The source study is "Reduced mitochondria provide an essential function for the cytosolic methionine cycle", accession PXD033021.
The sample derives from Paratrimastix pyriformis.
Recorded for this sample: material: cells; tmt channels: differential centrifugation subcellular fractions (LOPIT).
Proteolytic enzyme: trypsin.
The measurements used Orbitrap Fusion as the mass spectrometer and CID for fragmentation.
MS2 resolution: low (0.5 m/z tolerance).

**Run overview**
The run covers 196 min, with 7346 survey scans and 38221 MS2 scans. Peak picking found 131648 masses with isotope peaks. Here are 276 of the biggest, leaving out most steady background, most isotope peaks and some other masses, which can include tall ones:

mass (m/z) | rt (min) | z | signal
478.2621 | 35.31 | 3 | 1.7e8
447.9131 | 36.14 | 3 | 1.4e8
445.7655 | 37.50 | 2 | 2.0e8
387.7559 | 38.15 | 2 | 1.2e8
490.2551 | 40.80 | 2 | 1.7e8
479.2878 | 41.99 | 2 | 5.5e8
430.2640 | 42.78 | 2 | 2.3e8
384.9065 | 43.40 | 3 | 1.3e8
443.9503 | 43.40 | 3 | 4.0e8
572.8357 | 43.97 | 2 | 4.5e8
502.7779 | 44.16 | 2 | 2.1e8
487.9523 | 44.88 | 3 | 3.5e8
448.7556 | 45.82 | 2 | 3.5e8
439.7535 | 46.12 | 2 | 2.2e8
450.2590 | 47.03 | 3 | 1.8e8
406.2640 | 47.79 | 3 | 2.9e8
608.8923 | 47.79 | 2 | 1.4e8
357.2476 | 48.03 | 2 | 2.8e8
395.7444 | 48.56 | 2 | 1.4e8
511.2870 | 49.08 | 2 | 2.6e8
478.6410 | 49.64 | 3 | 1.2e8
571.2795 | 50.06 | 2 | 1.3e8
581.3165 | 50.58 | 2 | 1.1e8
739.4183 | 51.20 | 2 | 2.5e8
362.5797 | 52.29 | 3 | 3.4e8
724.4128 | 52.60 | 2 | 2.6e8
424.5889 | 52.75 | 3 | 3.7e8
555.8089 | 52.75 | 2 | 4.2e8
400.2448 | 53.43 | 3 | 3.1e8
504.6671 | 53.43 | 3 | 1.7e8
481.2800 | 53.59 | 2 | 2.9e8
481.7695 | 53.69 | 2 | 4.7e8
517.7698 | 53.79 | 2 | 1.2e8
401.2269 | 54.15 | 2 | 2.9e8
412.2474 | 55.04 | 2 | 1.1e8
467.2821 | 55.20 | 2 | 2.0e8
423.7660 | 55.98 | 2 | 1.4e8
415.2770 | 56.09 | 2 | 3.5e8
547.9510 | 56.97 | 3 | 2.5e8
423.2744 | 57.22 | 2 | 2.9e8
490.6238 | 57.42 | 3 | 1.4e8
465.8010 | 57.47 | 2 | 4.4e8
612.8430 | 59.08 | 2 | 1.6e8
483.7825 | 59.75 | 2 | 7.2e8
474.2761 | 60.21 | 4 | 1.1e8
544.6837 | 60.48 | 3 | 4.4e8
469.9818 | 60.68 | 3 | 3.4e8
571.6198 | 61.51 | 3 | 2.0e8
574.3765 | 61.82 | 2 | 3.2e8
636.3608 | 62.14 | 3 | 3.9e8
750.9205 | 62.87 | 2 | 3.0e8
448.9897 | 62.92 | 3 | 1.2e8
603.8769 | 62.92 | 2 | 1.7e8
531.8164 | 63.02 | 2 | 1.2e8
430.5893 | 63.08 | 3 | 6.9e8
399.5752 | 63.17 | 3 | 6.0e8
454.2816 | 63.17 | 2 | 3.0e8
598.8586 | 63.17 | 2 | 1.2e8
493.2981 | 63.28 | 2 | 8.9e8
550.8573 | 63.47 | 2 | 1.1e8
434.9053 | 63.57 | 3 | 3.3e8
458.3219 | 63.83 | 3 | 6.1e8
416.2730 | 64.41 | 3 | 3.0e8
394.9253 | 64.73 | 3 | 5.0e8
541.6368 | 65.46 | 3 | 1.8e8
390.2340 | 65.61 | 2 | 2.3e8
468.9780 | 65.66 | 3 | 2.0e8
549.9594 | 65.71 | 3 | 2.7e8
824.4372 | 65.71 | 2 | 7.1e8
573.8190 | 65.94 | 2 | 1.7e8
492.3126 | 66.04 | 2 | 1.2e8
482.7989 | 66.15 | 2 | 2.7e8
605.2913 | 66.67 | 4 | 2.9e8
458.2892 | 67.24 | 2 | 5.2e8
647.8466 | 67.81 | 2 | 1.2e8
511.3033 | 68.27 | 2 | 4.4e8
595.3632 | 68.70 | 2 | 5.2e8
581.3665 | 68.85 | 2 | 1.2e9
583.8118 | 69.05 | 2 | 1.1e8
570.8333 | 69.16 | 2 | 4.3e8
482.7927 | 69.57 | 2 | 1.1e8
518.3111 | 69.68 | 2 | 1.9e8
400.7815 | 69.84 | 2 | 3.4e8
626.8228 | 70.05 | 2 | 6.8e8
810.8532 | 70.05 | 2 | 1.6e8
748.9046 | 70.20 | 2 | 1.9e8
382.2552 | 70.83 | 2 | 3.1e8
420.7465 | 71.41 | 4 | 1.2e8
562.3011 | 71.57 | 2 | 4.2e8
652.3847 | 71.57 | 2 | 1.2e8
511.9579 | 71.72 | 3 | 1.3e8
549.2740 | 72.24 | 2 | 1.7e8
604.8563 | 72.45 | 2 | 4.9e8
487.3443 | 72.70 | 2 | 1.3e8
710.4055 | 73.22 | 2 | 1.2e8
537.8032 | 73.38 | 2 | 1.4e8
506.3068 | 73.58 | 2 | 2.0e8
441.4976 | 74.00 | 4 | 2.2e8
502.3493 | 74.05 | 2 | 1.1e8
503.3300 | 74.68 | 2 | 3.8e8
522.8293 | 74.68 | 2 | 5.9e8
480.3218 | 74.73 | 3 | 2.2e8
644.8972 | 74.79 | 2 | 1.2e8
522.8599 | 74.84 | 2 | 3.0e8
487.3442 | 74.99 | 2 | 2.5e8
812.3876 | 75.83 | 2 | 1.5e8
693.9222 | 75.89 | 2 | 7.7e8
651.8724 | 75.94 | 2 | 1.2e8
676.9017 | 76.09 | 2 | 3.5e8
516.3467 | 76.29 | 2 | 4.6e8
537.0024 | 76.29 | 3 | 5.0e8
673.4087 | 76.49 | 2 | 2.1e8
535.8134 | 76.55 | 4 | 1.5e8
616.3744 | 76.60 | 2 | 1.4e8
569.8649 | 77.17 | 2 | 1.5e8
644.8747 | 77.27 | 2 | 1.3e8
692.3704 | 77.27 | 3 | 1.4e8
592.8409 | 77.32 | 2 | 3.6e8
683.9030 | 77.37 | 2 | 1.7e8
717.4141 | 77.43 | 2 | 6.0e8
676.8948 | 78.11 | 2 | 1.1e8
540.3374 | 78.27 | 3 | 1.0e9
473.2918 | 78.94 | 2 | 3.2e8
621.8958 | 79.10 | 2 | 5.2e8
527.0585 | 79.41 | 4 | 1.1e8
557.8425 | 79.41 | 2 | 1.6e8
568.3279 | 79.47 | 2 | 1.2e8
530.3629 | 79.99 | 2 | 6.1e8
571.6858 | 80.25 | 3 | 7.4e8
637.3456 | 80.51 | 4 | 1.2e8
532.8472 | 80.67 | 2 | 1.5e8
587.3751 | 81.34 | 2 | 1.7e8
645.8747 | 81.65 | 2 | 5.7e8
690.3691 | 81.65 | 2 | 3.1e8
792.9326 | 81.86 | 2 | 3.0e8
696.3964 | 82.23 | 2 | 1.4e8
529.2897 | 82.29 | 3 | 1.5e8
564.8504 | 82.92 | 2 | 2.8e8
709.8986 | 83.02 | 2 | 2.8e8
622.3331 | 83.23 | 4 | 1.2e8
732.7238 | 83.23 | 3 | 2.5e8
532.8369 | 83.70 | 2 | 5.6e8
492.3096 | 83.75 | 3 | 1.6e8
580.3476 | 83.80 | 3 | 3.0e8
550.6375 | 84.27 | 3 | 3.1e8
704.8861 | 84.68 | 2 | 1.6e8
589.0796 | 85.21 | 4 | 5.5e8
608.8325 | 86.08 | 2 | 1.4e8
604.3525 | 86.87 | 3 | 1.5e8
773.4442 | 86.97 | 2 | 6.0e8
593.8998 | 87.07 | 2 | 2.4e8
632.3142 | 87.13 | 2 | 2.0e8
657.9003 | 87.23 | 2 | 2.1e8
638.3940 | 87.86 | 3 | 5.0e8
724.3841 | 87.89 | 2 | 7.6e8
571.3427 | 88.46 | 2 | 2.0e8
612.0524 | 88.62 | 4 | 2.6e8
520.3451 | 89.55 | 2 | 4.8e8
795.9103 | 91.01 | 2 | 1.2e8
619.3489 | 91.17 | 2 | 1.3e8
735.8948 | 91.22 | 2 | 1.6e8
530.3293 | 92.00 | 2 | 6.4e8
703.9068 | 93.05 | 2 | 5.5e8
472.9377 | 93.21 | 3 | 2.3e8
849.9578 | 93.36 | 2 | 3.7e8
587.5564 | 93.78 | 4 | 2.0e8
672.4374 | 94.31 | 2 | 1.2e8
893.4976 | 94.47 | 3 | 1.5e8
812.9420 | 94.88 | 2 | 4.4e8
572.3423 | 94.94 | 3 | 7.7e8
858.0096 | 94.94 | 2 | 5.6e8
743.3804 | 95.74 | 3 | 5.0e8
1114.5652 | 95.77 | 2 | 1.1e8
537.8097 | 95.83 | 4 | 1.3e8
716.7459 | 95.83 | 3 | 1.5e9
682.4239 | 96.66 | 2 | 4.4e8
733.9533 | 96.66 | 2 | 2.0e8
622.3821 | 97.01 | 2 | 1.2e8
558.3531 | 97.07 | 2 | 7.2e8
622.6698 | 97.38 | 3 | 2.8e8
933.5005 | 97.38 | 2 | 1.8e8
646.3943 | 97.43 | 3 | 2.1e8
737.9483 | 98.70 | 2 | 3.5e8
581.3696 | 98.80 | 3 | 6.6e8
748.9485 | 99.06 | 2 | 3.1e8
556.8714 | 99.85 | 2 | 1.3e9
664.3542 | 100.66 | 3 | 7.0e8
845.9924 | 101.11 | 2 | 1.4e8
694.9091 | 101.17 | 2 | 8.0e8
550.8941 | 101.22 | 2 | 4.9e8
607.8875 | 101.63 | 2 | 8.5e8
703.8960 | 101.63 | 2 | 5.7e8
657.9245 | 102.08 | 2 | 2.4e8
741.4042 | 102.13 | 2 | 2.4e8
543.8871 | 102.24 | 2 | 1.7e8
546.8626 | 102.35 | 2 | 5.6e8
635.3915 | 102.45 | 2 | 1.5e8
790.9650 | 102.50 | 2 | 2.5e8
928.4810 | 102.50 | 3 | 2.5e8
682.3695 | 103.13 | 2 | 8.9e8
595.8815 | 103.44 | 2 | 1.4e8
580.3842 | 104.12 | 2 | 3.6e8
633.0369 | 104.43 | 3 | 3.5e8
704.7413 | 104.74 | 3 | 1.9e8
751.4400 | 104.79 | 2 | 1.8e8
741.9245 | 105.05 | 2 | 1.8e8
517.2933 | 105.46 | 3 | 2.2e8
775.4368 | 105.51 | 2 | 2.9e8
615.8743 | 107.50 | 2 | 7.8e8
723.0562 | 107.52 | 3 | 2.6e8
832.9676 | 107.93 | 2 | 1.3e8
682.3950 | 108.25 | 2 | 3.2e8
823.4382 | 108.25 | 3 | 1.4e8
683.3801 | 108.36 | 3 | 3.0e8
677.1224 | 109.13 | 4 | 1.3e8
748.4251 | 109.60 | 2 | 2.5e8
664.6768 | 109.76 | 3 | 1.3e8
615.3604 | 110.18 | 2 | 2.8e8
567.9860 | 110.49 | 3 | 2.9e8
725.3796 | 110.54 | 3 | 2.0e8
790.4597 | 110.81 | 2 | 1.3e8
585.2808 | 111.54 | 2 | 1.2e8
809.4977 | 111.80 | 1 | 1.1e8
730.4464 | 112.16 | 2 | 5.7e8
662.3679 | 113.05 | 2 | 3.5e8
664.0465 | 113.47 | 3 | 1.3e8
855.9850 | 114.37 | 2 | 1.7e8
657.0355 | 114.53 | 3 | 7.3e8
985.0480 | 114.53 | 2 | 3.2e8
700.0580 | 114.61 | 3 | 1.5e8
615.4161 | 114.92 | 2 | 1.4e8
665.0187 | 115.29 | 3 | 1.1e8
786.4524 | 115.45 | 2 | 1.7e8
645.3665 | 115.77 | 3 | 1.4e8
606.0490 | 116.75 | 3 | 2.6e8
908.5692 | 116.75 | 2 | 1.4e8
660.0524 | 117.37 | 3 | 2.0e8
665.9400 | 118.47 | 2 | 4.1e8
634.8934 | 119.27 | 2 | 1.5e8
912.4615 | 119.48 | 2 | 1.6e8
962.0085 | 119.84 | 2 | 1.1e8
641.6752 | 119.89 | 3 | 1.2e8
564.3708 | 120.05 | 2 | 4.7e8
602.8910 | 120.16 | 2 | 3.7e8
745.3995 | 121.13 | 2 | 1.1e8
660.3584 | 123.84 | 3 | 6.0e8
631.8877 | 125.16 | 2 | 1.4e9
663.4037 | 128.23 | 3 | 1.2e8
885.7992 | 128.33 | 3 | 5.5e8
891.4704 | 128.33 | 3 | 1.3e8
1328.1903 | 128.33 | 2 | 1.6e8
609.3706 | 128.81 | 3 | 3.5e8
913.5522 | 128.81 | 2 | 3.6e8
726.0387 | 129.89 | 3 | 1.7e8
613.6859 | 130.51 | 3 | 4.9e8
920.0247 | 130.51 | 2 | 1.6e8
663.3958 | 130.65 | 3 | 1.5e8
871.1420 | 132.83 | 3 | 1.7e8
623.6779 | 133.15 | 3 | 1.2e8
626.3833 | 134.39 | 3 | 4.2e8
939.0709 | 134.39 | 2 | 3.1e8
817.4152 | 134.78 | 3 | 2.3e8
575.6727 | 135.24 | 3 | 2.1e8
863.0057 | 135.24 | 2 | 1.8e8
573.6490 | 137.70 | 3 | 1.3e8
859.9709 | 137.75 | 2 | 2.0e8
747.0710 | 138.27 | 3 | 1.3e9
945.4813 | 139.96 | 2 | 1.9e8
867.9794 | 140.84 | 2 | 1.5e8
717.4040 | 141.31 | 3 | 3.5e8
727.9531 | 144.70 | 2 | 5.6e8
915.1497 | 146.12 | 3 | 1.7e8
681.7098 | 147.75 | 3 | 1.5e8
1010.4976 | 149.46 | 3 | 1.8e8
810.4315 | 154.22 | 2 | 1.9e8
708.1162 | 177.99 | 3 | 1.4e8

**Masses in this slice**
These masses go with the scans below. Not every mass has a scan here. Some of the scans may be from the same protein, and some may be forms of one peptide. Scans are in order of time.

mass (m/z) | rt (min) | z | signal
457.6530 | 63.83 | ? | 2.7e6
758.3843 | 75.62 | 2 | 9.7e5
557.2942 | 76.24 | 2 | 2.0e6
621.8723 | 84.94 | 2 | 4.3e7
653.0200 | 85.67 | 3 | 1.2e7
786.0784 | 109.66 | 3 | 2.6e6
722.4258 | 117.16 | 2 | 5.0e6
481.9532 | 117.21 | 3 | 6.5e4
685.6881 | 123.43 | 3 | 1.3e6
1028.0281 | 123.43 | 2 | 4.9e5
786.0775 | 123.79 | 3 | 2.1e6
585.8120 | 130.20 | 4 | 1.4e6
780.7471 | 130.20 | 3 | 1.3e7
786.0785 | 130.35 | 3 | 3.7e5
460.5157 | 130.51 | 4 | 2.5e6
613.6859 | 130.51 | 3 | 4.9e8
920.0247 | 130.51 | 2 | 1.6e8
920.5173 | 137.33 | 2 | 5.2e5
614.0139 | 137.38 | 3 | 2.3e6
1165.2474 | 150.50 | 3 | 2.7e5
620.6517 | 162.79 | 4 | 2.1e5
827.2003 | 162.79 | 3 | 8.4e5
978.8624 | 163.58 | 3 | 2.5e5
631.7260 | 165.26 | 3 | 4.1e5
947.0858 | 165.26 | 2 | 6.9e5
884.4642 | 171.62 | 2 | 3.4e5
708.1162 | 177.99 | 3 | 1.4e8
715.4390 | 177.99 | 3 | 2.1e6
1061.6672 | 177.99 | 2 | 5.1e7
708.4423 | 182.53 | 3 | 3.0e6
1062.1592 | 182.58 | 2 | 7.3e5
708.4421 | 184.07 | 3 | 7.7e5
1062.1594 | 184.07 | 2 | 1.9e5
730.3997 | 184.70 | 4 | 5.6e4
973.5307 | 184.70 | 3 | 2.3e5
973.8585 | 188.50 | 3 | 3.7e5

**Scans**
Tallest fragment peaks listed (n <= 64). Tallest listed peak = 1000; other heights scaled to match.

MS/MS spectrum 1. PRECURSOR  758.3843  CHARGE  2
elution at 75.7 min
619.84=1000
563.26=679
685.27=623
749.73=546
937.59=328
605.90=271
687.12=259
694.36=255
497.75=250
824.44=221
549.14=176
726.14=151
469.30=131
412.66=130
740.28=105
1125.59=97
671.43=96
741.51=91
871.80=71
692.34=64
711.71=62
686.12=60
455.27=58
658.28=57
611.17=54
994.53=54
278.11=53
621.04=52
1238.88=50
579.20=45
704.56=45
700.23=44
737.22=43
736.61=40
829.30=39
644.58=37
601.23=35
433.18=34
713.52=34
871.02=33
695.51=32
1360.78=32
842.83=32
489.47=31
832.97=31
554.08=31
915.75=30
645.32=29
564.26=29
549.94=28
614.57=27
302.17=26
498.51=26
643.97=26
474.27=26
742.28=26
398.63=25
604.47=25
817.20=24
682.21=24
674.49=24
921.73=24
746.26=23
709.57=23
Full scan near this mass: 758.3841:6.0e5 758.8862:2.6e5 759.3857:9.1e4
What each peak is: 278.11 = y2 +MQ, 579.20 = y5 +GMI, 692.34 = y6 +I, 824.44 = b6, 412.66 = b6 2+, 937.59 = b7 +I, 469.30 = b7 2+, 994.53 = b8 +G, 497.75 = b8 2+, 1125.59 = b9 +M, 563.26 = b9 2+, 619.84 = b10 2+ +I, 685.27 = b11 2+ +M, 474.27 = a3, 749.73 = parent-H2O 2+
Call: [TMT6plex]-TGNGQHIGMIMQ (near certain, 99%)

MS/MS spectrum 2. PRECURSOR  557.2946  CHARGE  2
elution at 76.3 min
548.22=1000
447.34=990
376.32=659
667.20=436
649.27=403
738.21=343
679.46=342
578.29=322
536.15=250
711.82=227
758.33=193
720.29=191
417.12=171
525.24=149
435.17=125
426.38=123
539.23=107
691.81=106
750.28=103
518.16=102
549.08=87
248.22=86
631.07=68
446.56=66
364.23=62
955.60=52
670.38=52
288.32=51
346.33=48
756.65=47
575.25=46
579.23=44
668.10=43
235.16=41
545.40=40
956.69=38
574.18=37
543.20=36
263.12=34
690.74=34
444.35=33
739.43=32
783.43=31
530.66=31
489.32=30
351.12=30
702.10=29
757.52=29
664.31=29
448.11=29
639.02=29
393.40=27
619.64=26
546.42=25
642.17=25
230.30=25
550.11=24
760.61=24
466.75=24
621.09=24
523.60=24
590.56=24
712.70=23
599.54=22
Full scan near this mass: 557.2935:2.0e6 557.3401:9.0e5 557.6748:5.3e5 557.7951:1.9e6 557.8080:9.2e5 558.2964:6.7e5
What each peak is: 376.32 = y1 +K[TMT6plex], 447.34 = y2 +A, 578.29 = y3 +M, 679.46 = y4 +T, 750.28 = y5 +A, 426.38 = y6 2+ +T, 263.12 = b2 +DF, 364.23 = b3 +T, 435.17 = b4 +A, 536.15 = b5 +T, 667.20 = b6 +M, 738.21 = b7 +A, 417.12 = b4-H2O, 518.16 = b5-H2O, 649.27 = b6-H2O, 720.29 = b7-H2O, 235.16 = a2, 548.22 = parent-H2O 2+, 579.23 = y3 isotope, 668.10 = b6 isotope
Call: DFTATMAK[TMT6plex] (near certain, 99%)

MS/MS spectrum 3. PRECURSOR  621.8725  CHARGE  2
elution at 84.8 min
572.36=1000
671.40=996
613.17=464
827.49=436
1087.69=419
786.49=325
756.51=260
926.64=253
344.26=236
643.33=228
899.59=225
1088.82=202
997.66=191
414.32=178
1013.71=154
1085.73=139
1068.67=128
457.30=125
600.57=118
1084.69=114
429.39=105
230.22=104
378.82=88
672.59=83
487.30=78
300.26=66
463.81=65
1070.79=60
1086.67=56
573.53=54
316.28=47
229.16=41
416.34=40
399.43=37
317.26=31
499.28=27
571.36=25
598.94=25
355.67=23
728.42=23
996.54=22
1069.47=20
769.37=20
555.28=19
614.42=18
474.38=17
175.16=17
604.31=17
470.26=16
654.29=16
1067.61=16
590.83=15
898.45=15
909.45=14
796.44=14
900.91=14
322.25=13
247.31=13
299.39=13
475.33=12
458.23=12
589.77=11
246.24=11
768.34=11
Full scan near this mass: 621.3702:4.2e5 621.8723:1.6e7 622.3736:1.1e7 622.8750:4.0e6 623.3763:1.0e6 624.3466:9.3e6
What each peak is: 175.16 = y1 +R, 246.24 = y2 +A, 317.26 = y3 +A, 416.34 = y4 +V, 487.30 = y5 +A, 600.57 = y6 +I, 671.40 = y7 +A, 786.49 = y8 +D, 899.59 = y9 +I, 344.26 = b1 +[TMT6plex]-N, 457.30 = b2 +I, 572.36 = b3 +D, 643.33 = b4 +A, 756.51 = b5 +I, 827.49 = b6 +A, 926.64 = b7 +V, 997.66 = b8 +A, 1068.67 = b9 +A, 229.16 = y2-NH3, 300.26 = y3-NH3, 769.37 = y8-NH3, 316.28 = a1, 429.39 = a2, 728.42 = a5, 613.17 = parent-H2O 2+, 458.23 = b2 isotope, 573.53 = b3 isotope, 672.59 = y7 isotope
Call: [TMT6plex]-NIDAIAVAAR (near certain, 99%)

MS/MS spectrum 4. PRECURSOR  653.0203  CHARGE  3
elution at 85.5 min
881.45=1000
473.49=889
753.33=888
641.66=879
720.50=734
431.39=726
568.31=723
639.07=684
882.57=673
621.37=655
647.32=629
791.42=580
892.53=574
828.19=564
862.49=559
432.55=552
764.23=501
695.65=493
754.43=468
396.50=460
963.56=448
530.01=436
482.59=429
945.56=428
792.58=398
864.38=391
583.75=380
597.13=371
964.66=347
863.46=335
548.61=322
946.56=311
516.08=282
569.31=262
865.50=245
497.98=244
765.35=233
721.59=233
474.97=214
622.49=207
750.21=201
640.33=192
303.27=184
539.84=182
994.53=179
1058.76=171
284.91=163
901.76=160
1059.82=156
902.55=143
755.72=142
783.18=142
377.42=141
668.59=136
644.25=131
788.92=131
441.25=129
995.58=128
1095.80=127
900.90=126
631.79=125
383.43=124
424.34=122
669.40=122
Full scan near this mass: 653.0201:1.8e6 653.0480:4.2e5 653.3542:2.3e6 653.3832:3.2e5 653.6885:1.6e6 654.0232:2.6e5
What each peak is: 303.27 = y2 +QR, 431.39 = y3 +Q, 568.31 = y4 +H, 284.91 = y4 2+, 753.33 = y6 +NA, 377.42 = y6 2+, 881.45 = y7 +Q, 441.25 = y7 2+, 994.53 = y8 +I, 497.98 = y8 2+, 548.61 = y9 2+ +T, 583.75 = y10 2+ +A, 783.18 = y14 2+, 621.37 = b3 +[TMT6plex]-YLD, 720.50 = b4 +V, 791.42 = b5 +A, 862.49 = b6 +A, 963.56 = b7 +T, 482.59 = b7 2+, 695.65 = b11 2+, 764.23 = b12 2+ +H, 828.19 = b13 2+ +Q, 530.01 = b8-H2O 2+, 647.32 = parent-H2O 3+, 569.31 = y4 isotope, 622.49 = b3 isotope, 721.59 = b4 isotope, 754.43 = y6 isotope, 863.46 = b6 isotope, 882.57 = y7 isotope, 964.66 = b7 isotope, 995.58 = y8 isotope
Call: [TMT6plex]-YLDVAATIQNAHQQR (near certain, 99%)

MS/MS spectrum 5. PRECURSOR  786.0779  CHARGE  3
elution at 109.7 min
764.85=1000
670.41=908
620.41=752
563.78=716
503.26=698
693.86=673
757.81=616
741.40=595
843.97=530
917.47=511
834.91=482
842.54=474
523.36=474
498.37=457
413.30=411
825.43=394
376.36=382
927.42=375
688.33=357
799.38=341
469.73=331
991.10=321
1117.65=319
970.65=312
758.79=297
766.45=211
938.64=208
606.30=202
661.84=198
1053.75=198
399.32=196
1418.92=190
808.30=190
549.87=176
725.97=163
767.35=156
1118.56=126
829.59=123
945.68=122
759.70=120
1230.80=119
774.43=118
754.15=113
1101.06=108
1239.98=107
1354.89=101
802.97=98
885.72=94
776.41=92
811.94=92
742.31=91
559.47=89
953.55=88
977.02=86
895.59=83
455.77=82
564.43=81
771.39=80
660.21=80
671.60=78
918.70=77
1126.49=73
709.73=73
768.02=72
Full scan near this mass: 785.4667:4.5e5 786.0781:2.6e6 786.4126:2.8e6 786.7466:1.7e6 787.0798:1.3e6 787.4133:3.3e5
What each peak is: 376.36 = y1 +K[TMT6plex], 523.36 = y2 +F, 670.41 = y3 +F, 741.40 = y4 +A, 842.54 = y5 +T, 970.65 = y6 +Q, 1117.65 = y7 +M[Oxidation], 559.47 = y7 2+, 1230.80 = y8 +I, 709.73 = y10 2+ +GM, 766.45 = y11 2+ +I, 927.42 = y14 2+ +GQH, 503.26 = b3 +[TMT6plex]-TGN[Deamidated], 688.33 = b5 +GQ, 825.43 = b6 +H, 413.30 = b6 2+, 938.64 = b7 +I, 469.73 = b7 2+, 498.37 = b8 2+ +G, 1126.49 = b9 +M, 563.78 = b9 2+, 620.41 = b10 2+ +I, 693.86 = b11 2+ +M[Oxidation], 757.81 = b12 2+ +Q, 843.97 = b14 2+ +TA, 917.47 = b15 2+ +F, 991.10 = b16 2+ +F, 953.55 = y6-NH3, 799.38 = b13-H2O 2+, 834.91 = y12 2+ or b14-H2O 2+, 671.60 = y3 isotope, 742.31 = y4 isotope, 1118.56 = y7 isotope
Call: [TMT6plex]-TGN[Deamidated]GQHIGMIM[Oxidation]QTAFFK[TMT6plex] (near certain, 98%)

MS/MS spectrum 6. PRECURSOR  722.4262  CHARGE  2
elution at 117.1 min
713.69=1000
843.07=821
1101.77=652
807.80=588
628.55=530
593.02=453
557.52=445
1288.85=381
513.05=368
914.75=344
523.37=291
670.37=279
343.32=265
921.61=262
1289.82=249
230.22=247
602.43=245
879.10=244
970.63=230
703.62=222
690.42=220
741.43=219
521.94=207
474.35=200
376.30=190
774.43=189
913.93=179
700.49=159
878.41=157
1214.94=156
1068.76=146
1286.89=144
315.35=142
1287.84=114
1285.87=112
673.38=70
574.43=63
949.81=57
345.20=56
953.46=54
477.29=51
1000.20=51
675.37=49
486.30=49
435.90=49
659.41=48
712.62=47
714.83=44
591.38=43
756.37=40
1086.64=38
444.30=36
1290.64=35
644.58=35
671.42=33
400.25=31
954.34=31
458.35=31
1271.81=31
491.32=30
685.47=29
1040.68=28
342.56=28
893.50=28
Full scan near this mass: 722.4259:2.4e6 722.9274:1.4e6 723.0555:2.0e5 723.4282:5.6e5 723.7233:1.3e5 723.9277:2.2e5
Relative to scan 5, this peptide measures about 912.37 Da lighter. Recurring here: scan 5's y1, y2, y3, y4 and y6.
What each peak is: 376.30 = y1 +K[TMT6plex], 523.37 = y2 +F, 670.37 = y3 +F, 741.43 = y4 +A, 970.63 = y6 +QT, 1101.77 = y7 +M, 343.32 = b1 +[TMT6plex]-I, 474.35 = b2 +M, 602.43 = b3 +Q, 774.43 = b5 +TA, 921.61 = b6 +F, 1068.76 = b7 +F, 685.47 = b4-H2O, 315.35 = a1, 574.43 = a3, 675.37 = a4, 893.50 = a6, 1040.68 = a7, 713.69 = parent-H2O 2+, 671.42 = y3 isotope
Call: [TMT6plex]-IMQTAFFK[TMT6plex] (near certain, 99%)

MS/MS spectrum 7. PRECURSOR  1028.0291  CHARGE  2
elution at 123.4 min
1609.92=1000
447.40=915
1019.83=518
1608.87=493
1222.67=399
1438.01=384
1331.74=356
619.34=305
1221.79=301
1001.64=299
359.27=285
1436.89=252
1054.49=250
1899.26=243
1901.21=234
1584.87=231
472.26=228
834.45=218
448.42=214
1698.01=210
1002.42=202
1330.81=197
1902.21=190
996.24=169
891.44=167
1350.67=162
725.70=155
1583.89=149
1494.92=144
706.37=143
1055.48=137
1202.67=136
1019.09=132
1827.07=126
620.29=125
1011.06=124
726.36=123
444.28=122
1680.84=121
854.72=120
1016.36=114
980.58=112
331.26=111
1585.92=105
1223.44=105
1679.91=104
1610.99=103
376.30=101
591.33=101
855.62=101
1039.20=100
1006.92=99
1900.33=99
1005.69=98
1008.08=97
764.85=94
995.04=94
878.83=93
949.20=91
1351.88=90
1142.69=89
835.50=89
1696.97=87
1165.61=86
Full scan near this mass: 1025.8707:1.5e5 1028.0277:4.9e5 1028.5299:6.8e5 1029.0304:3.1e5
What each peak is: 376.30 = y1 +K[TMT6plex], 447.40 = y2 +A, 725.70 = y4 +YD, 854.72 = y5 +E, 1001.64 = y6 +F, 1221.79 = y8 +GY, 1436.89 = y10 +SQ, 1583.89 = y11 +F, 1696.97 = y12 +L, 359.27 = b1 +[TMT6plex]-E, 472.26 = b2 +L, 619.34 = b3 +F, 706.37 = b4 +S, 834.45 = b5 +Q, 891.44 = b6 +G, 1054.49 = b7 +Y, 1330.81 = b9 +FE, 1608.87 = b11 +YD, 1679.91 = b12 +A, 331.26 = a1, 444.28 = a2, 591.33 = a3, 1019.09 = parent-H2O 2+, 448.42 = y2 isotope, 620.29 = b3 isotope, 835.50 = b5 isotope, 1055.48 = b7 isotope, 1680.84 = b12 isotope
Call: [TMT6plex]-ELFSQGYFEYDAK[TMT6plex] (near certain, 99%)

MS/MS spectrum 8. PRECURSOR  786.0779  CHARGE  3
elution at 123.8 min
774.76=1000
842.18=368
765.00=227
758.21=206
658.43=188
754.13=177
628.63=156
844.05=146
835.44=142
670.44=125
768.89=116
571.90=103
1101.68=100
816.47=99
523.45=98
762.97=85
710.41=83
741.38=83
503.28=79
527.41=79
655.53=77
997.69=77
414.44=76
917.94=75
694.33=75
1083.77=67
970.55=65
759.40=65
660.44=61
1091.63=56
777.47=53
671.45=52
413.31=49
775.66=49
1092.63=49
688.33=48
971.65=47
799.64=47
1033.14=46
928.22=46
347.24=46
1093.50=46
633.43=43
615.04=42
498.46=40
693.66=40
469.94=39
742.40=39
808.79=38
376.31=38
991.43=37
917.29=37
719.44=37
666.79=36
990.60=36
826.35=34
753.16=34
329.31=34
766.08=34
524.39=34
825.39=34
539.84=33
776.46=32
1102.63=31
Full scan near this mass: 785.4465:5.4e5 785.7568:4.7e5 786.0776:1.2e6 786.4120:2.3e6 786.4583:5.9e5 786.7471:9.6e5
Same precursor as scan 5, but 14 min later. A modification may sit on another residue here, which would move the fragments between the two sites. The peaks in common include that scan's b8 2+, b14 2+, y1, y2, y3, y4, y5 and y6.
What each peak is: 376.31 = y1 +K[TMT6plex], 523.45 = y2 +F, 670.44 = y3 +F, 741.38 = y4 +A, 842.18 = y5 +T, 970.55 = y6 +Q, 1101.68 = y7 +M, 503.28 = b3 +[TMT6plex]-TGN[Deamidated], 688.33 = b5 +GQ, 825.39 = b6 +H, 498.46 = b8 2+ +IG, 571.90 = b9 2+ +M[Oxidation], 628.63 = b10 2+ +I, 844.05 = b14 2+, 758.21 = b12 2+ or y11-NH3 2+, 524.39 = y2 isotope, 671.45 = y3 isotope, 742.40 = y4 isotope, 971.65 = y6 isotope, 1102.63 = y7 isotope
Call: [TMT6plex]-TGN[Deamidated]GQHIGM[Oxidation]IMQTAFFK[TMT6plex] (very likely, 90%)

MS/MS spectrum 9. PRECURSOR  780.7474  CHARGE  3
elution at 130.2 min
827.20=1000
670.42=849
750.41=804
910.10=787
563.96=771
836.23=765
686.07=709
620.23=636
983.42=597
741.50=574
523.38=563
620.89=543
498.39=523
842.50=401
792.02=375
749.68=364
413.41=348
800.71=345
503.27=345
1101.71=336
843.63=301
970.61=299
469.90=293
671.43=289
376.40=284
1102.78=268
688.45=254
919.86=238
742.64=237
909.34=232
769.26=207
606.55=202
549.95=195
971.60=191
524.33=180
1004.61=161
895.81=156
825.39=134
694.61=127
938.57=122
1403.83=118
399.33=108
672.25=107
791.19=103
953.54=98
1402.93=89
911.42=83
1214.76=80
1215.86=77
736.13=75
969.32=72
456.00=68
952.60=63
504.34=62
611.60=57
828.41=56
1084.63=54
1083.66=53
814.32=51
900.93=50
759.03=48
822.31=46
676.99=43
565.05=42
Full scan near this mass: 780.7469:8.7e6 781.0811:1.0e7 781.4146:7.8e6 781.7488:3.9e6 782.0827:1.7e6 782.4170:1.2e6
Relative to scan 5, the neutral mass is about 15.99 Da lighter. Shared peaks include scan 5's b9 2+, b10 2+, y1, y2, y3, y4, y5 and y6. Shifted by that mass, divided by the ion's charge: scan 5's b11 2+ to 686.07, b14 2+ to 836.23, b15 2+ to 909.34, b16 2+ to 983.42, y7 to 1101.71.
What each peak is: 376.40 = y1 +K[TMT6plex], 523.38 = y2 +F, 670.42 = y3 +F, 741.50 = y4 +A, 842.50 = y5 +T, 970.61 = y6 +Q, 1101.71 = y7 +M, 1214.76 = y8 +I, 1402.93 = y10 +GM, 827.20 = y12 2+ +HI, 919.86 = y14 2+ +GQ, 503.27 = b3 +[TMT6plex]-TGN[Deamidated], 688.45 = b5 +GQ, 825.39 = b6 +H, 413.41 = b6 2+, 938.57 = b7 +I, 469.90 = b7 2+, 498.39 = b8 2+ +G, 563.96 = b9 2+ +M, 620.23 = b10 2+ +I, 686.07 = b11 2+ +M, 800.71 = b13 2+ +QT, 836.23 = b14 2+ +A, 909.34 = b15 2+ +F, 983.42 = b16 2+ +F, 952.60 = y6-H2O, 953.54 = y6-NH3, 1083.66 = y7-H2O, 1084.63 = y7-NH3, 611.60 = b10-H2O 2+, 676.99 = b11-H2O 2+, 749.68 = b12 2+ or y11-H2O 2+, 504.34 = b3 isotope, 524.33 = y2 isotope, 671.43 = y3 isotope, 742.64 = y4 isotope, 971.60 = y6 isotope, 1102.78 = y7 isotope, 1215.86 = y8 isotope
Call: [TMT6plex]-TGN[Deamidated]GQHIGMIMQTAFFK[TMT6plex] (very likely, 90%)

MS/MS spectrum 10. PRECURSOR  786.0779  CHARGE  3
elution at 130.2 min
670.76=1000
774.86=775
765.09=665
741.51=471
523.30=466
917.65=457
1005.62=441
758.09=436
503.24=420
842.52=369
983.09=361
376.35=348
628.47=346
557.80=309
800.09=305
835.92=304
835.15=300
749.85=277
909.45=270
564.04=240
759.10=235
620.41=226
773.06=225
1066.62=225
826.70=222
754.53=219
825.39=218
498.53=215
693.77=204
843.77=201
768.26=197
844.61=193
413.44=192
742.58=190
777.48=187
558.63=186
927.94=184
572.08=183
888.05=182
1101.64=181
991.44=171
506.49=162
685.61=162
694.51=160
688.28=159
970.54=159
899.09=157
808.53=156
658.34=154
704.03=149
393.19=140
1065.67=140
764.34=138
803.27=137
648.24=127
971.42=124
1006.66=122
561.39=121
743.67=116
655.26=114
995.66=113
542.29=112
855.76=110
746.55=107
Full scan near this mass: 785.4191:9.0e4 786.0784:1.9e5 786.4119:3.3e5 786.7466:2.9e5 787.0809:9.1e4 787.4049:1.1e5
Same precursor as scan 5, but 21 min later. A modification may sit on another residue here, which would move the fragments between the two sites. The peaks in common include that scan's b8 2+, b12 2+, b15 2+, y1, y2, y4, y5 and y6.
What each peak is: 376.35 = y1 +K[TMT6plex], 523.30 = y2 +F, 741.51 = y4 +AF, 842.52 = y5 +T, 970.54 = y6 +Q, 1101.64 = y7 +M, 835.15 = y12 2+, 899.09 = y13 2+ +Q, 503.24 = b3 +[TMT6plex]-TGN[Deamidated], 688.28 = b5 +GQ, 825.39 = b6 +H, 413.44 = b6 2+, 995.66 = b8 +IG, 498.53 = b8 2+, 572.08 = b9 2+ +M[Oxidation], 628.47 = b10 2+ +I, 758.09 = b12 2+ +MQ, 917.65 = b15 2+ +TAF, 542.29 = b4-H2O, 742.58 = y4 isotope, 971.42 = y6 isotope
Call: [TMT6plex]-TGN[Deamidated]GQHIGM[Oxidation]IMQTAFFK[TMT6plex] (likely, 70%) or [TMT6plex]-TGN[Deamidated]GQHIGMIM[Oxidation]QTAFFK[TMT6plex] (long shot, 15%) or [TMT6plex]-TGNGQ[Deamidated]HIGM[Oxidation]IMQTAFFK[TMT6plex] (long shot, 5%)
The doubt is over which residue is modified.

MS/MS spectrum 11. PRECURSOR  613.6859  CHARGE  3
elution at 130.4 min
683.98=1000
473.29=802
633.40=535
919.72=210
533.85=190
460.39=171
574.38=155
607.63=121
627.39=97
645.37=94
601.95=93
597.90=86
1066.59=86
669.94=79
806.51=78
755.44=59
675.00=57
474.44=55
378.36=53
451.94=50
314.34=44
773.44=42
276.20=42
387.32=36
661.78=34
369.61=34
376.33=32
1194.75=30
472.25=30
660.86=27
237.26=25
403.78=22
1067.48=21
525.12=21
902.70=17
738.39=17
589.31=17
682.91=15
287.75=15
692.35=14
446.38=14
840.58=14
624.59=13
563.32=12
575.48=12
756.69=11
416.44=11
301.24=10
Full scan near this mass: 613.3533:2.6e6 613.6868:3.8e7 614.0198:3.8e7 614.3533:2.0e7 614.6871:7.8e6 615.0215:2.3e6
What each peak is: 376.33 = y1 +K[TMT6plex], 473.29 = y2 +P, 237.26 = y2 2+, 574.38 = y3 +T, 645.37 = y4 +A, 773.44 = y5 +Q, 387.32 = y5 2+, 563.32 = b3 +[TMT6plex]-SVF, 692.35 = b4 +E, 806.51 = b5 +N, 460.39 = b6 2+ +L, 1066.59 = b7 +F, 533.85 = b7 2+, 1194.75 = b8 +Q, 597.90 = b8 2+, 633.40 = b9 2+ +A, 683.98 = b10 2+ +T, 627.39 = y4-H2O, 755.44 = y5-H2O, 675.00 = b10-H2O 2+, 607.63 = parent-H2O 3+, 474.44 = y2 isotope, 575.48 = y3 isotope, 1067.48 = b7 isotope
Call: [TMT6plex]-SVFENLFQATPK[TMT6plex] (near certain, 99%)

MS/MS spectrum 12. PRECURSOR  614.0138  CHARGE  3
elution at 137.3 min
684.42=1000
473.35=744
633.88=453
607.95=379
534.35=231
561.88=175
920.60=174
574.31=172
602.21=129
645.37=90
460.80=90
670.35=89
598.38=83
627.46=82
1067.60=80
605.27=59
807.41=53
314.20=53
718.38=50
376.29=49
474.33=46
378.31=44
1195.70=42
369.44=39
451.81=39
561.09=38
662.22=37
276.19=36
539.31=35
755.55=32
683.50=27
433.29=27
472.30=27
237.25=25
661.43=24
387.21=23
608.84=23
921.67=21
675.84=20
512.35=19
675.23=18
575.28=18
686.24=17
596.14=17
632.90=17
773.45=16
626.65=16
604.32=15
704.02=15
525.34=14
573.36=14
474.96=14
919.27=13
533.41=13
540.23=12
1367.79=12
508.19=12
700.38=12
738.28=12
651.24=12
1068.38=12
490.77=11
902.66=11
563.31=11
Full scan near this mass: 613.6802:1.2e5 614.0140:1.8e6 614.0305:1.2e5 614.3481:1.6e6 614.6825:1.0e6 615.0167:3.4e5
Compared with scan 11, this peptide measures about 0.98 Da heavier. Recurring here: scan 11's b9 2+, b10 2+, y1, y2, y2 2+, y3, y4 and y5 2+.
What each peak is: 376.29 = y1 +K[TMT6plex], 473.35 = y2 +P, 237.25 = y2 2+, 574.31 = y3 +T, 645.37 = y4 +A, 387.21 = y5 2+ +Q, 807.41 = b5, 1067.60 = b7 +LF, 534.35 = b7 2+, 1195.70 = b8 +Q, 598.38 = b8 2+, 633.88 = b9 2+ +A, 684.42 = b10 2+ +T, 627.46 = y4-H2O, 755.55 = y5-H2O, 460.80 = y6 2+ or b6 2+, 920.60 = y6 or b6, 607.95 = parent-H2O 3+, 474.33 = y2 isotope, 575.28 = y3 isotope
Call: [TMT6plex]-SVFEN[Deamidated]LFQATPK[TMT6plex] (very likely, 95%)

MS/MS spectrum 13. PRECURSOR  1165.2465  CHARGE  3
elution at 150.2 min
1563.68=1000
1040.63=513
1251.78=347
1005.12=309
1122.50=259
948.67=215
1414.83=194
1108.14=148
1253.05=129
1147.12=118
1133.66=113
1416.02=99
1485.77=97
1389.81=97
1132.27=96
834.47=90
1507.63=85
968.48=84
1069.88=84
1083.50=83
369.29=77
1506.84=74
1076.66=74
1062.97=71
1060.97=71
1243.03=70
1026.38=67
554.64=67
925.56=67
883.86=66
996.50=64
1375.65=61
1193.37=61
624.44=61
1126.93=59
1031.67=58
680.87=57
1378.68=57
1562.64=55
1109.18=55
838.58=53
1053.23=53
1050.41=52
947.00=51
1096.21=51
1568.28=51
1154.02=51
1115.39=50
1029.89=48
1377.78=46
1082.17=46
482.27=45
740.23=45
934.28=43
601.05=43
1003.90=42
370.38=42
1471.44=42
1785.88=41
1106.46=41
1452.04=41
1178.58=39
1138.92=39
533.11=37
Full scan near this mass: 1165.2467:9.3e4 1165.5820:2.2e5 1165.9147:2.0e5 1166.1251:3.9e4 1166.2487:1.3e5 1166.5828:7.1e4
What each peak is: 369.29 = y3 +PPR, 482.27 = y4 +L, 624.44 = y6 +AA, 996.50 = y9 +WAD, 1083.50 = y10 +S, 1251.78 = y12 +PA, 1414.83 = y13 +Y, 1485.77 = y14 +A, 1378.68 = b11, 1507.63 = b12 +E, 834.47 = b13 2+ +C[Carbamidomethyl], 948.67 = b15 2+ +VE, 1005.12 = b16 2+ +L, 1040.63 = b17 2+ +A, 1122.50 = b18 2+ +Y, 1471.44 = b25 2+, 1506.84 = b26 2+ +A, 1563.68 = b27 2+ +L, 1031.67 = b17-H2O 2+, 1416.02 = y13 isotope
Call: [TMT6plex]-VN[Deamidated]HDAIDLAQAEC[Carbamidomethyl]VELAYPASWADAALPPR (likely, 70%) or [TMT6plex]-VNHDAIDLAQ[Deamidated]AEC[Carbamidomethyl]VELAYPASWADAALPPR (long shot, 15%)
The doubt is over which residue is modified.

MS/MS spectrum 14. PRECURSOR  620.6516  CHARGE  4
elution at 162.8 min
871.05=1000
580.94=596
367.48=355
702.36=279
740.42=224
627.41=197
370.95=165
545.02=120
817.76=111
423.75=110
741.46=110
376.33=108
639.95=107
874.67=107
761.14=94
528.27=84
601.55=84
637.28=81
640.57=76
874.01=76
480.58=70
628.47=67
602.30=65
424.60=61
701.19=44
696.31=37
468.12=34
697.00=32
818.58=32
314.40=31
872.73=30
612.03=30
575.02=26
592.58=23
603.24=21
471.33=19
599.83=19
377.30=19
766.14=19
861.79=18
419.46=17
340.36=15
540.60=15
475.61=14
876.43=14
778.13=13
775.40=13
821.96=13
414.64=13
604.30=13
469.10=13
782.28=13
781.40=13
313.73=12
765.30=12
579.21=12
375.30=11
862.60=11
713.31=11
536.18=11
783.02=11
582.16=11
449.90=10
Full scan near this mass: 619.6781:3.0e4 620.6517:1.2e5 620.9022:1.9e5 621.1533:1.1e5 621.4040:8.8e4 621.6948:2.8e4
What each peak is: 376.33 = y1 +K[TMT6plex], 367.48 = y2 2+ +K[TMT6plex], 423.75 = y3 2+ +L, 480.58 = y4 2+ +L, 545.02 = y5 2+ +E, 601.55 = y6 2+ +I, 701.19 = y8 2+ +QA, 871.05 = y11 2+ +PLE, 580.94 = y11 3+, 528.27 = b3 +[TMT6plex]-LAN, 627.41 = b4 +V, 740.42 = b5 +I, 370.95 = b5 2+, 639.95 = b10 2+, 696.31 = b11 2+ +I, 761.14 = b12 2+ +E, 817.76 = b13 2+ +L, 874.01 = b14 2+ +L, 377.30 = y1 isotope, 628.47 = b4 isotope, 741.46 = b5 isotope
Call: [TMT6plex]-LANVIPLEQAIELLK[TMT6plex]K[TMT6plex] (near certain, 99%)

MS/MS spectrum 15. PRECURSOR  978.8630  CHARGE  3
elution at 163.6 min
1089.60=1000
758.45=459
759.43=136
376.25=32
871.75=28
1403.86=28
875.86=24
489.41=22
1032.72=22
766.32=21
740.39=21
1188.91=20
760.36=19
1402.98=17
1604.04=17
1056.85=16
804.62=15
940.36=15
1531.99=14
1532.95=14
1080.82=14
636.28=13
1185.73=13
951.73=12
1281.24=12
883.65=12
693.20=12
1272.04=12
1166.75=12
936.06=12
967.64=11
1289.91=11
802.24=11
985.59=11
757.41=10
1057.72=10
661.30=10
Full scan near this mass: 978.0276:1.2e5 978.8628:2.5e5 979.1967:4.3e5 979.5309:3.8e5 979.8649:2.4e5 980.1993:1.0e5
What each peak is: 376.25 = y1 +K[TMT6plex], 489.41 = y2 +L, 758.45 = y5 +PGD, 871.75 = y6 +L, 1403.86 = y11, 1188.91 = b8, 1531.99 = b11 +TIE, 875.86 = b13 2+ +AM[Oxidation], 1032.72 = b16 2+ +EAN, 759.43 = y5 isotope
Call: [TMT6plex]-FLLNSPWTTIEAM[Oxidation]EANLPGDLK[TMT6plex] (near certain, 99%)

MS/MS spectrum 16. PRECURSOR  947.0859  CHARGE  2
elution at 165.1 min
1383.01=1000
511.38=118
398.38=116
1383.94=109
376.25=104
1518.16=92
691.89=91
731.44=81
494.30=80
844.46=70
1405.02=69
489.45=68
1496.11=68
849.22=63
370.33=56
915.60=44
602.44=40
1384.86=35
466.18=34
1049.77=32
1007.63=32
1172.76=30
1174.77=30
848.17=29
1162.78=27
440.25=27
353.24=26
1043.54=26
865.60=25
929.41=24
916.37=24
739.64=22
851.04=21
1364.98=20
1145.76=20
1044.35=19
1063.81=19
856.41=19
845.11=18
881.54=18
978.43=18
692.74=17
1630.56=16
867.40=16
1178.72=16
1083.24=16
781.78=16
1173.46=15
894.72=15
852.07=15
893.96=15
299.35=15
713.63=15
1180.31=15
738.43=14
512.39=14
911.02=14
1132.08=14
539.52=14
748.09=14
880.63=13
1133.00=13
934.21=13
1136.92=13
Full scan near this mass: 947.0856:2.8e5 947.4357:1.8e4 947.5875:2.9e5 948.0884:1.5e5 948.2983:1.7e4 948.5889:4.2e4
What each peak is: 376.25 = y1 +K[TMT6plex], 489.45 = y2 +L, 602.44 = y3 +L, 731.44 = y4 +E, 844.46 = y5 +I, 915.60 = y6 +A, 1172.76 = y8 +EQ, 1383.01 = y10 +PL, 691.89 = y10 2+, 1496.11 = y11 +I, 398.38 = b4, 511.38 = b5 +I, 1049.77 = b10, 1162.78 = b11 +I, 1405.02 = b13 +EL, 1518.16 = b14 +L, 739.64 = y11-H2O 2+, 494.30 = b5-NH3, 370.33 = a4, 512.39 = b5 isotope, 1383.94 = y10 isotope
Call: LANVIPLEQAIELLK[TMT6plex] (near certain, 99%)

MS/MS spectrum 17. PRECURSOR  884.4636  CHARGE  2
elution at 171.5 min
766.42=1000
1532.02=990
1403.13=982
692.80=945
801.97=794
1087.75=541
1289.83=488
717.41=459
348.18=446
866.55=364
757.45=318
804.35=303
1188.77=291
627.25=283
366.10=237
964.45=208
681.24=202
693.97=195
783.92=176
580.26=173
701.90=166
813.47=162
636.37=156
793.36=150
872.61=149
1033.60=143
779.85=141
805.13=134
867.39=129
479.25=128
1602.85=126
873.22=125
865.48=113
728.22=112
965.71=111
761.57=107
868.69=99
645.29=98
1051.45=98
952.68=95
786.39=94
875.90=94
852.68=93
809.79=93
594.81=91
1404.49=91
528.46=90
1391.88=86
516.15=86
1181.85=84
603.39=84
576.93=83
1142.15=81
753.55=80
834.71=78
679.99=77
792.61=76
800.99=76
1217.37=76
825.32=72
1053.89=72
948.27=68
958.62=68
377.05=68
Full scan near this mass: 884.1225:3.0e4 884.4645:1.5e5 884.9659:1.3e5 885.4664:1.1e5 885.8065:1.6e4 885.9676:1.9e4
What each peak is: 366.10 = y3 +EAM[Oxidation], 479.25 = y4 +I, 580.26 = y5 +T, 681.24 = y6 +T, 964.45 = y8 +PW, 1051.45 = y9 +S, 1391.88 = y12 +LLN, 377.05 = b1 +[TMT6plex]-F, 603.39 = b3 +LL, 717.41 = b4 +N, 804.35 = b5 +S, 1087.75 = b7 +PW, 1188.77 = b8 +T, 1289.83 = b9 +T, 1532.02 = b11 +IE, 1602.85 = b12 +A, 786.39 = b5-H2O
Call: [TMT6plex]-FLLNSPWTTIEAM[Oxidation] (near certain, 99%)

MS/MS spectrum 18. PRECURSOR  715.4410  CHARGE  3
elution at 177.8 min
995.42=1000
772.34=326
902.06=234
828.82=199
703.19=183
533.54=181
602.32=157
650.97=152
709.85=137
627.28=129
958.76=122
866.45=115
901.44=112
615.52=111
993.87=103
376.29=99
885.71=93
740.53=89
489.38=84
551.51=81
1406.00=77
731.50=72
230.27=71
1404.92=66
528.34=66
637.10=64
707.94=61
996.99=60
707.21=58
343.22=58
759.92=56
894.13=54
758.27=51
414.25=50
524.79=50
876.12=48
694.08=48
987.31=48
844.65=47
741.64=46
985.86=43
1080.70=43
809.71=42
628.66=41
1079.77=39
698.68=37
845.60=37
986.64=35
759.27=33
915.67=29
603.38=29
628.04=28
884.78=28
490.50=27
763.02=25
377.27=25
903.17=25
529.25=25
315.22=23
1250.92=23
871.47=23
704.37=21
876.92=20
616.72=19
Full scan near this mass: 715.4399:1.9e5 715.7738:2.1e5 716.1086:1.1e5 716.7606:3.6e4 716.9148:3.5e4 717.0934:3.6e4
What each peak is: -
Call: unassigned

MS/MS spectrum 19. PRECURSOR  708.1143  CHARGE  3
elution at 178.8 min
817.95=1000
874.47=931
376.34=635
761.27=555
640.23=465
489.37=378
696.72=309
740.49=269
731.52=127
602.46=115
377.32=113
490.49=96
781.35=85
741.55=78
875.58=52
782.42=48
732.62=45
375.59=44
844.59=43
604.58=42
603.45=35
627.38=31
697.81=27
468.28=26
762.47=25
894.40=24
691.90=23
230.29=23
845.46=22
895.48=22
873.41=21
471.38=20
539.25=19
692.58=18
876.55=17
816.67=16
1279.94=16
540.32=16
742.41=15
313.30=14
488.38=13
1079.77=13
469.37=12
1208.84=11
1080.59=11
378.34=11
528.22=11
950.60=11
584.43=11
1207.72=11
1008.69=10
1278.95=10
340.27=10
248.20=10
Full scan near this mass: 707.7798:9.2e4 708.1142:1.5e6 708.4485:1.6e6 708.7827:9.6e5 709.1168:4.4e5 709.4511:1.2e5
Relative to scan 16, the neutral mass is about 229.16 Da heavier. Recurring here: that scan's y1, y2, y3, y4, y5 and y10 2+. Shifted by that mass: that scan's b4 to 627.38, b5 to 740.49.
What each peak is: 376.34 = y1 +K[TMT6plex], 489.37 = y2 +L, 602.46 = y3 +L, 731.52 = y4 +E, 844.59 = y5 +I, 691.90 = y10 2+, 627.38 = b4, 740.49 = b5 +I, 950.60 = b7 +PL, 1207.72 = b9 +EQ, 604.58 = b9 2+, 640.23 = b10 2+ +A, 696.72 = b11 2+ +I, 761.27 = b12 2+ +E, 817.95 = b13 2+ +L, 874.47 = b14 2+ +L, 471.38 = y2-H2O, 377.32 = y1 isotope, 490.49 = y2 isotope, 603.45 = y3 isotope, 732.62 = y4 isotope, 741.55 = b5 isotope, 845.46 = y5 isotope
Call: [TMT6plex]-LANVIPLEQAIELLK[TMT6plex] (near certain, 99%)

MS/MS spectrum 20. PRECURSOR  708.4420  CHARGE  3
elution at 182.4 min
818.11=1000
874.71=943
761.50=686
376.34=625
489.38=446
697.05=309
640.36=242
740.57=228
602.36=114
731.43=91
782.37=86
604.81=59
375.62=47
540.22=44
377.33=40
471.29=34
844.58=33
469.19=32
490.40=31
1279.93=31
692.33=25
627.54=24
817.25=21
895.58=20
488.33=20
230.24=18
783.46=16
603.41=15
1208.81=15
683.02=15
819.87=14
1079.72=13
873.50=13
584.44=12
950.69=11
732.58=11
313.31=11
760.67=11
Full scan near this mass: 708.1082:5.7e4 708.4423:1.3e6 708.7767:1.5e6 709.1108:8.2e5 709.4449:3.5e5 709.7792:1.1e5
Compared with scan 19, the neutral mass is about 0.98 Da heavier. The peaks in common include scan 19's b13 2+, b14 2+, y1, y2, y3, y4, y5 and y10 2+.
What each peak is: 376.34 = y1 +K[TMT6plex], 489.38 = y2 +L, 602.36 = y3 +L, 731.43 = y4 +E, 844.58 = y5 +I, 692.33 = y10 2+, 627.54 = b4, 740.57 = b5 +I, 950.69 = b7 +PL, 1079.72 = b8 +E, 540.22 = b8 2+, 1208.81 = b9 +Q[Deamidated], 604.81 = b9 2+, 1279.93 = b10 +A, 640.36 = b10 2+, 697.05 = b11 2+ +I, 761.50 = b12 2+ +E, 818.11 = b13 2+ +L, 874.71 = b14 2+ +L, 471.29 = y2-H2O, 377.33 = y1 isotope, 490.40 = y2 isotope, 603.41 = y3 isotope, 732.58 = y4 isotope
Call: [TMT6plex]-LANVIPLEQ[Deamidated]AIELLK[TMT6plex] (near certain, 99%)

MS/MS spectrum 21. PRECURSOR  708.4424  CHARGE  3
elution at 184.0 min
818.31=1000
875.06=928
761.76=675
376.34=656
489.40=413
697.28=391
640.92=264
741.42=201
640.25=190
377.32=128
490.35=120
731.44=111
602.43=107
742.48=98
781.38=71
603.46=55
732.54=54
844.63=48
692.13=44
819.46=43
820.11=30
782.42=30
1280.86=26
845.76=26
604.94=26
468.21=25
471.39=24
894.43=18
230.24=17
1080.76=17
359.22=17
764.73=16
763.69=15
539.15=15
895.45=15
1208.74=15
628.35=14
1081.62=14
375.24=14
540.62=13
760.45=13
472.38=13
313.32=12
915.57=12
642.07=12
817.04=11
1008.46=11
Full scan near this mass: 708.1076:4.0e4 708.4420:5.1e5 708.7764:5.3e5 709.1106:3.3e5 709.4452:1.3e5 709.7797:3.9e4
Same precursor as scan 20, but 2 min later. A modification may sit on another residue here, which would move the fragments between the two sites. Recurring here: that scan's b12 2+, b13 2+, y1, y2, y3, y4, y5 and y10 2+.
What each peak is: 376.34 = y1 +K[TMT6plex], 489.40 = y2 +L, 602.43 = y3 +L, 731.44 = y4 +E, 844.63 = y5 +I, 692.13 = y10 2+, 741.42 = b5, 1080.76 = b8 +PLE, 1208.74 = b9 +Q, 604.94 = b9 2+, 640.25 = b10 2+ +A, 697.28 = b11 2+ +I, 761.76 = b12 2+ +E, 818.31 = b13 2+ +L, 471.39 = y2-H2O, 377.32 = y1 isotope, 490.35 = y2 isotope, 603.46 = y3 isotope, 732.54 = y4 isotope, 742.48 = b5 isotope, 845.76 = y5 isotope, 1081.62 = b8 isotope
Call: [TMT6plex]-LAN[Deamidated]VIPLEQAIELLK[TMT6plex] (very likely, 95%)

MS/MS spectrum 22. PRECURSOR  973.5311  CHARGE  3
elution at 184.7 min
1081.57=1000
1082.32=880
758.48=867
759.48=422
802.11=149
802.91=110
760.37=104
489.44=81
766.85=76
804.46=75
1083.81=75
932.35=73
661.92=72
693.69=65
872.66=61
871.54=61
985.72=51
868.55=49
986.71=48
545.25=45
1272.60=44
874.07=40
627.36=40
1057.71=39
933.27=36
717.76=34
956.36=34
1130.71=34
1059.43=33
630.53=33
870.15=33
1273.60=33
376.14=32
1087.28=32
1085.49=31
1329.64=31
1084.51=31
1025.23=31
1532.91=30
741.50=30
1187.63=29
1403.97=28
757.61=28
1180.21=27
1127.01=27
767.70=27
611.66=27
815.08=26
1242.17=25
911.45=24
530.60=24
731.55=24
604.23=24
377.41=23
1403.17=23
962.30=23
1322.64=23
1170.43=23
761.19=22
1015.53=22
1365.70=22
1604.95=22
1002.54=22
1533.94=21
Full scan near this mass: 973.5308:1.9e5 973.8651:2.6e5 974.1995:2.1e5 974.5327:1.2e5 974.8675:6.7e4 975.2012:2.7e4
Relative to scan 15, the neutral mass is about 16.00 Da lighter. The peaks in common include scan 15's y2, y5 and y6.
What each peak is: 489.44 = y2 +LK[TMT6plex], 758.48 = y5 +PGD, 871.54 = y6 +L, 985.72 = y7 +N, 804.46 = b5, 802.11 = b12 2+, 1015.53 = b16-H2O 2+, 759.48 = y5 isotope
Call: [TMT6plex]-FLLNSPWTTIEAMEANLPGDLK[TMT6plex] (near certain, 99%)

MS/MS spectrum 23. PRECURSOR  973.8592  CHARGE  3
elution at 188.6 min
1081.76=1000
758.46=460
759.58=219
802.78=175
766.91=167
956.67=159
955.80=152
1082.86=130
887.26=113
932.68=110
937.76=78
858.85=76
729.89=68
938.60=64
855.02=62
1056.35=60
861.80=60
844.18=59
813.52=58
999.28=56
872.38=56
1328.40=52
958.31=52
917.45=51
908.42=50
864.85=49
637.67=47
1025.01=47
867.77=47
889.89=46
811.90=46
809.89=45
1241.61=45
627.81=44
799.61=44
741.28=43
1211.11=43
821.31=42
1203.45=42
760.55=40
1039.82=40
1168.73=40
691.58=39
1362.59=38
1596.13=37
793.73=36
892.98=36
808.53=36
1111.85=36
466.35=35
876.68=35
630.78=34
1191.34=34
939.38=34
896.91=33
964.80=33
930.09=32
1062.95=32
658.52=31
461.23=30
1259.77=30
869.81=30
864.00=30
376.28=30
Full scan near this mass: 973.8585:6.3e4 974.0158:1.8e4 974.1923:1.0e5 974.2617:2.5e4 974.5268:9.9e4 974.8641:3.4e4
What each peak is: 376.28 = y1 +K[TMT6plex], 758.46 = y5, 766.91 = b11 2+, 802.78 = b12 2+ +A, 932.68 = b14 2+ +ME, 1025.01 = b16 2+ +AN, 1081.76 = b17 2+ +L, 1168.73 = y9-NH3, 759.58 = y5 isotope
Call: [TMT6plex]-FLLN[Deamidated]SPWTTIEAMEANLPGDLK[TMT6plex] (toss-up, 50%)

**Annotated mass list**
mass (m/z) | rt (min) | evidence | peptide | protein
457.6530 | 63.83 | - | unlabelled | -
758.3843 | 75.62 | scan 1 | [TMT6plex]-TGNGQHIGMIMQ | Pyruvate:ferredoxin oxidoreductase (A0ABQ8UHW7)
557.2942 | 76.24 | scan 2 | DFTATMAK[TMT6plex] | Pyruvate:ferredoxin oxidoreductase (A0ABQ8UHW7)
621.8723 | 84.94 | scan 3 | [TMT6plex]-NIDAIAVAAR | Pyruvate:ferredoxin oxidoreductase (A0ABQ8UHW7)
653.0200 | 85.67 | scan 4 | [TMT6plex]-YLDVAATIQNAHQQR | Pyruvate:ferredoxin oxidoreductase (A0ABQ8UHW7)
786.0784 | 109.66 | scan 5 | [TMT6plex]-TGN[Deamidated]GQHIGMIM[Oxidation]QTAFFK[TMT6plex] | Pyruvate:ferredoxin oxidoreductase (A0ABQ8UHW7)
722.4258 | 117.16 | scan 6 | [TMT6plex]-IMQTAFFK[TMT6plex] | Pyruvate:ferredoxin oxidoreductase (A0ABQ8UHW7)
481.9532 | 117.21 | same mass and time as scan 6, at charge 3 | [TMT6plex]-IMQTAFFK[TMT6plex] | Pyruvate:ferredoxin oxidoreductase (A0ABQ8UHW7)
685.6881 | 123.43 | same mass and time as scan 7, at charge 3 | [TMT6plex]-ELFSQGYFEYDAK[TMT6plex] | Pyruvate:ferredoxin oxidoreductase (A0ABQ8UHW7)
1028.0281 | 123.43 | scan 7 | [TMT6plex]-ELFSQGYFEYDAK[TMT6plex] | Pyruvate:ferredoxin oxidoreductase (A0ABQ8UHW7)
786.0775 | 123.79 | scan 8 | [TMT6plex]-TGN[Deamidated]GQHIGM[Oxidation]IMQTAFFK[TMT6plex] | Pyruvate:ferredoxin oxidoreductase (A0ABQ8UHW7)
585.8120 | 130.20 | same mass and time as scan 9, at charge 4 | [TMT6plex]-TGN[Deamidated]GQHIGMIMQTAFFK[TMT6plex] | Pyruvate:ferredoxin oxidoreductase (A0ABQ8UHW7)
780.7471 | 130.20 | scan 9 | [TMT6plex]-TGN[Deamidated]GQHIGMIMQTAFFK[TMT6plex] | Pyruvate:ferredoxin oxidoreductase (A0ABQ8UHW7)
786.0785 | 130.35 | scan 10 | [TMT6plex]-TGN[Deamidated]GQHIGM[Oxidation]IMQTAFFK[TMT6plex] (site uncertain) | Pyruvate:ferredoxin oxidoreductase (A0ABQ8UHW7)
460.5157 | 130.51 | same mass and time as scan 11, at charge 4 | [TMT6plex]-SVFENLFQATPK[TMT6plex] | Pyruvate:ferredoxin oxidoreductase (A0ABQ8UHW7)
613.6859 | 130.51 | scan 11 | [TMT6plex]-SVFENLFQATPK[TMT6plex] | Pyruvate:ferredoxin oxidoreductase (A0ABQ8UHW7)
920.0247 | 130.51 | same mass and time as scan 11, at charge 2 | [TMT6plex]-SVFENLFQATPK[TMT6plex] | Pyruvate:ferredoxin oxidoreductase (A0ABQ8UHW7)
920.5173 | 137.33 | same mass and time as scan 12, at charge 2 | [TMT6plex]-SVFEN[Deamidated]LFQATPK[TMT6plex] | Pyruvate:ferredoxin oxidoreductase (A0ABQ8UHW7)
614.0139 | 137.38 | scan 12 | [TMT6plex]-SVFEN[Deamidated]LFQATPK[TMT6plex] | Pyruvate:ferredoxin oxidoreductase (A0ABQ8UHW7)
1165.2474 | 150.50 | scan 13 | [TMT6plex]-VN[Deamidated]HDAIDLAQAEC[Carbamidomethyl]VELAYPASWADAALPPR (site uncertain) | Pyruvate:ferredoxin oxidoreductase (A0ABQ8UHW7)
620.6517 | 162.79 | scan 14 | [TMT6plex]-LANVIPLEQAIELLK[TMT6plex]K[TMT6plex] | Pyruvate:ferredoxin oxidoreductase (A0ABQ8UHW7)
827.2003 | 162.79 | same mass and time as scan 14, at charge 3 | [TMT6plex]-LANVIPLEQAIELLK[TMT6plex]K[TMT6plex] | Pyruvate:ferredoxin oxidoreductase (A0ABQ8UHW7)
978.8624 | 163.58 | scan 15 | [TMT6plex]-FLLNSPWTTIEAM[Oxidation]EANLPGDLK[TMT6plex] | Pyruvate:ferredoxin oxidoreductase (A0ABQ8UHW7)
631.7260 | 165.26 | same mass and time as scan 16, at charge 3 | LANVIPLEQAIELLK[TMT6plex] | Pyruvate:ferredoxin oxidoreductase (A0ABQ8UHW7)
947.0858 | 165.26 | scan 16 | LANVIPLEQAIELLK[TMT6plex] | Pyruvate:ferredoxin oxidoreductase (A0ABQ8UHW7)
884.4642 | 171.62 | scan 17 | [TMT6plex]-FLLNSPWTTIEAM[Oxidation] | Pyruvate:ferredoxin oxidoreductase (A0ABQ8UHW7)
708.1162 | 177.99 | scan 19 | [TMT6plex]-LANVIPLEQAIELLK[TMT6plex] | Pyruvate:ferredoxin oxidoreductase (A0ABQ8UHW7)
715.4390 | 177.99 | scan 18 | unlabelled | -
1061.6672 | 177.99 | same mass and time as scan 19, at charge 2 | [TMT6plex]-LANVIPLEQAIELLK[TMT6plex] | Pyruvate:ferredoxin oxidoreductase (A0ABQ8UHW7)
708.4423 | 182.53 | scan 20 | [TMT6plex]-LANVIPLEQ[Deamidated]AIELLK[TMT6plex] | Pyruvate:ferredoxin oxidoreductase (A0ABQ8UHW7)
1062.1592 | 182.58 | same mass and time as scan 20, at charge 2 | [TMT6plex]-LANVIPLEQ[Deamidated]AIELLK[TMT6plex] | Pyruvate:ferredoxin oxidoreductase (A0ABQ8UHW7)
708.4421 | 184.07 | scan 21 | [TMT6plex]-LAN[Deamidated]VIPLEQAIELLK[TMT6plex] | Pyruvate:ferredoxin oxidoreductase (A0ABQ8UHW7)
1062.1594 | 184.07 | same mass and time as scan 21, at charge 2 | [TMT6plex]-LAN[Deamidated]VIPLEQAIELLK[TMT6plex] | Pyruvate:ferredoxin oxidoreductase (A0ABQ8UHW7)
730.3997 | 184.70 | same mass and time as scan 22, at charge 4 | [TMT6plex]-FLLNSPWTTIEAMEANLPGDLK[TMT6plex] | Pyruvate:ferredoxin oxidoreductase (A0ABQ8UHW7)
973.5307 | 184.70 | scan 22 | [TMT6plex]-FLLNSPWTTIEAMEANLPGDLK[TMT6plex] | Pyruvate:ferredoxin oxidoreductase (A0ABQ8UHW7)
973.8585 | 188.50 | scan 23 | [TMT6plex]-FLLN[Deamidated]SPWTTIEAMEANLPGDLK[TMT6plex] (only a guess) | Pyruvate:ferredoxin oxidoreductase (A0ABQ8UHW7), if the peptide is right

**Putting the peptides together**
- Scans 1, 2, 3, 4, 5, 6, 7, 8, 9, 10, 11, 12, 13, 14, 15, 16, 17, 19, 20, 21 and 22: 13 peptides of Pyruvate:ferredoxin oxidoreductase (PAPYR_5359, A0ABQ8UHW7). These scans cover residues 340-354, 367-386, 444-456, 508-529, 541-583 and 599-628 of its 1200 residues. Scan 23 may belong here too.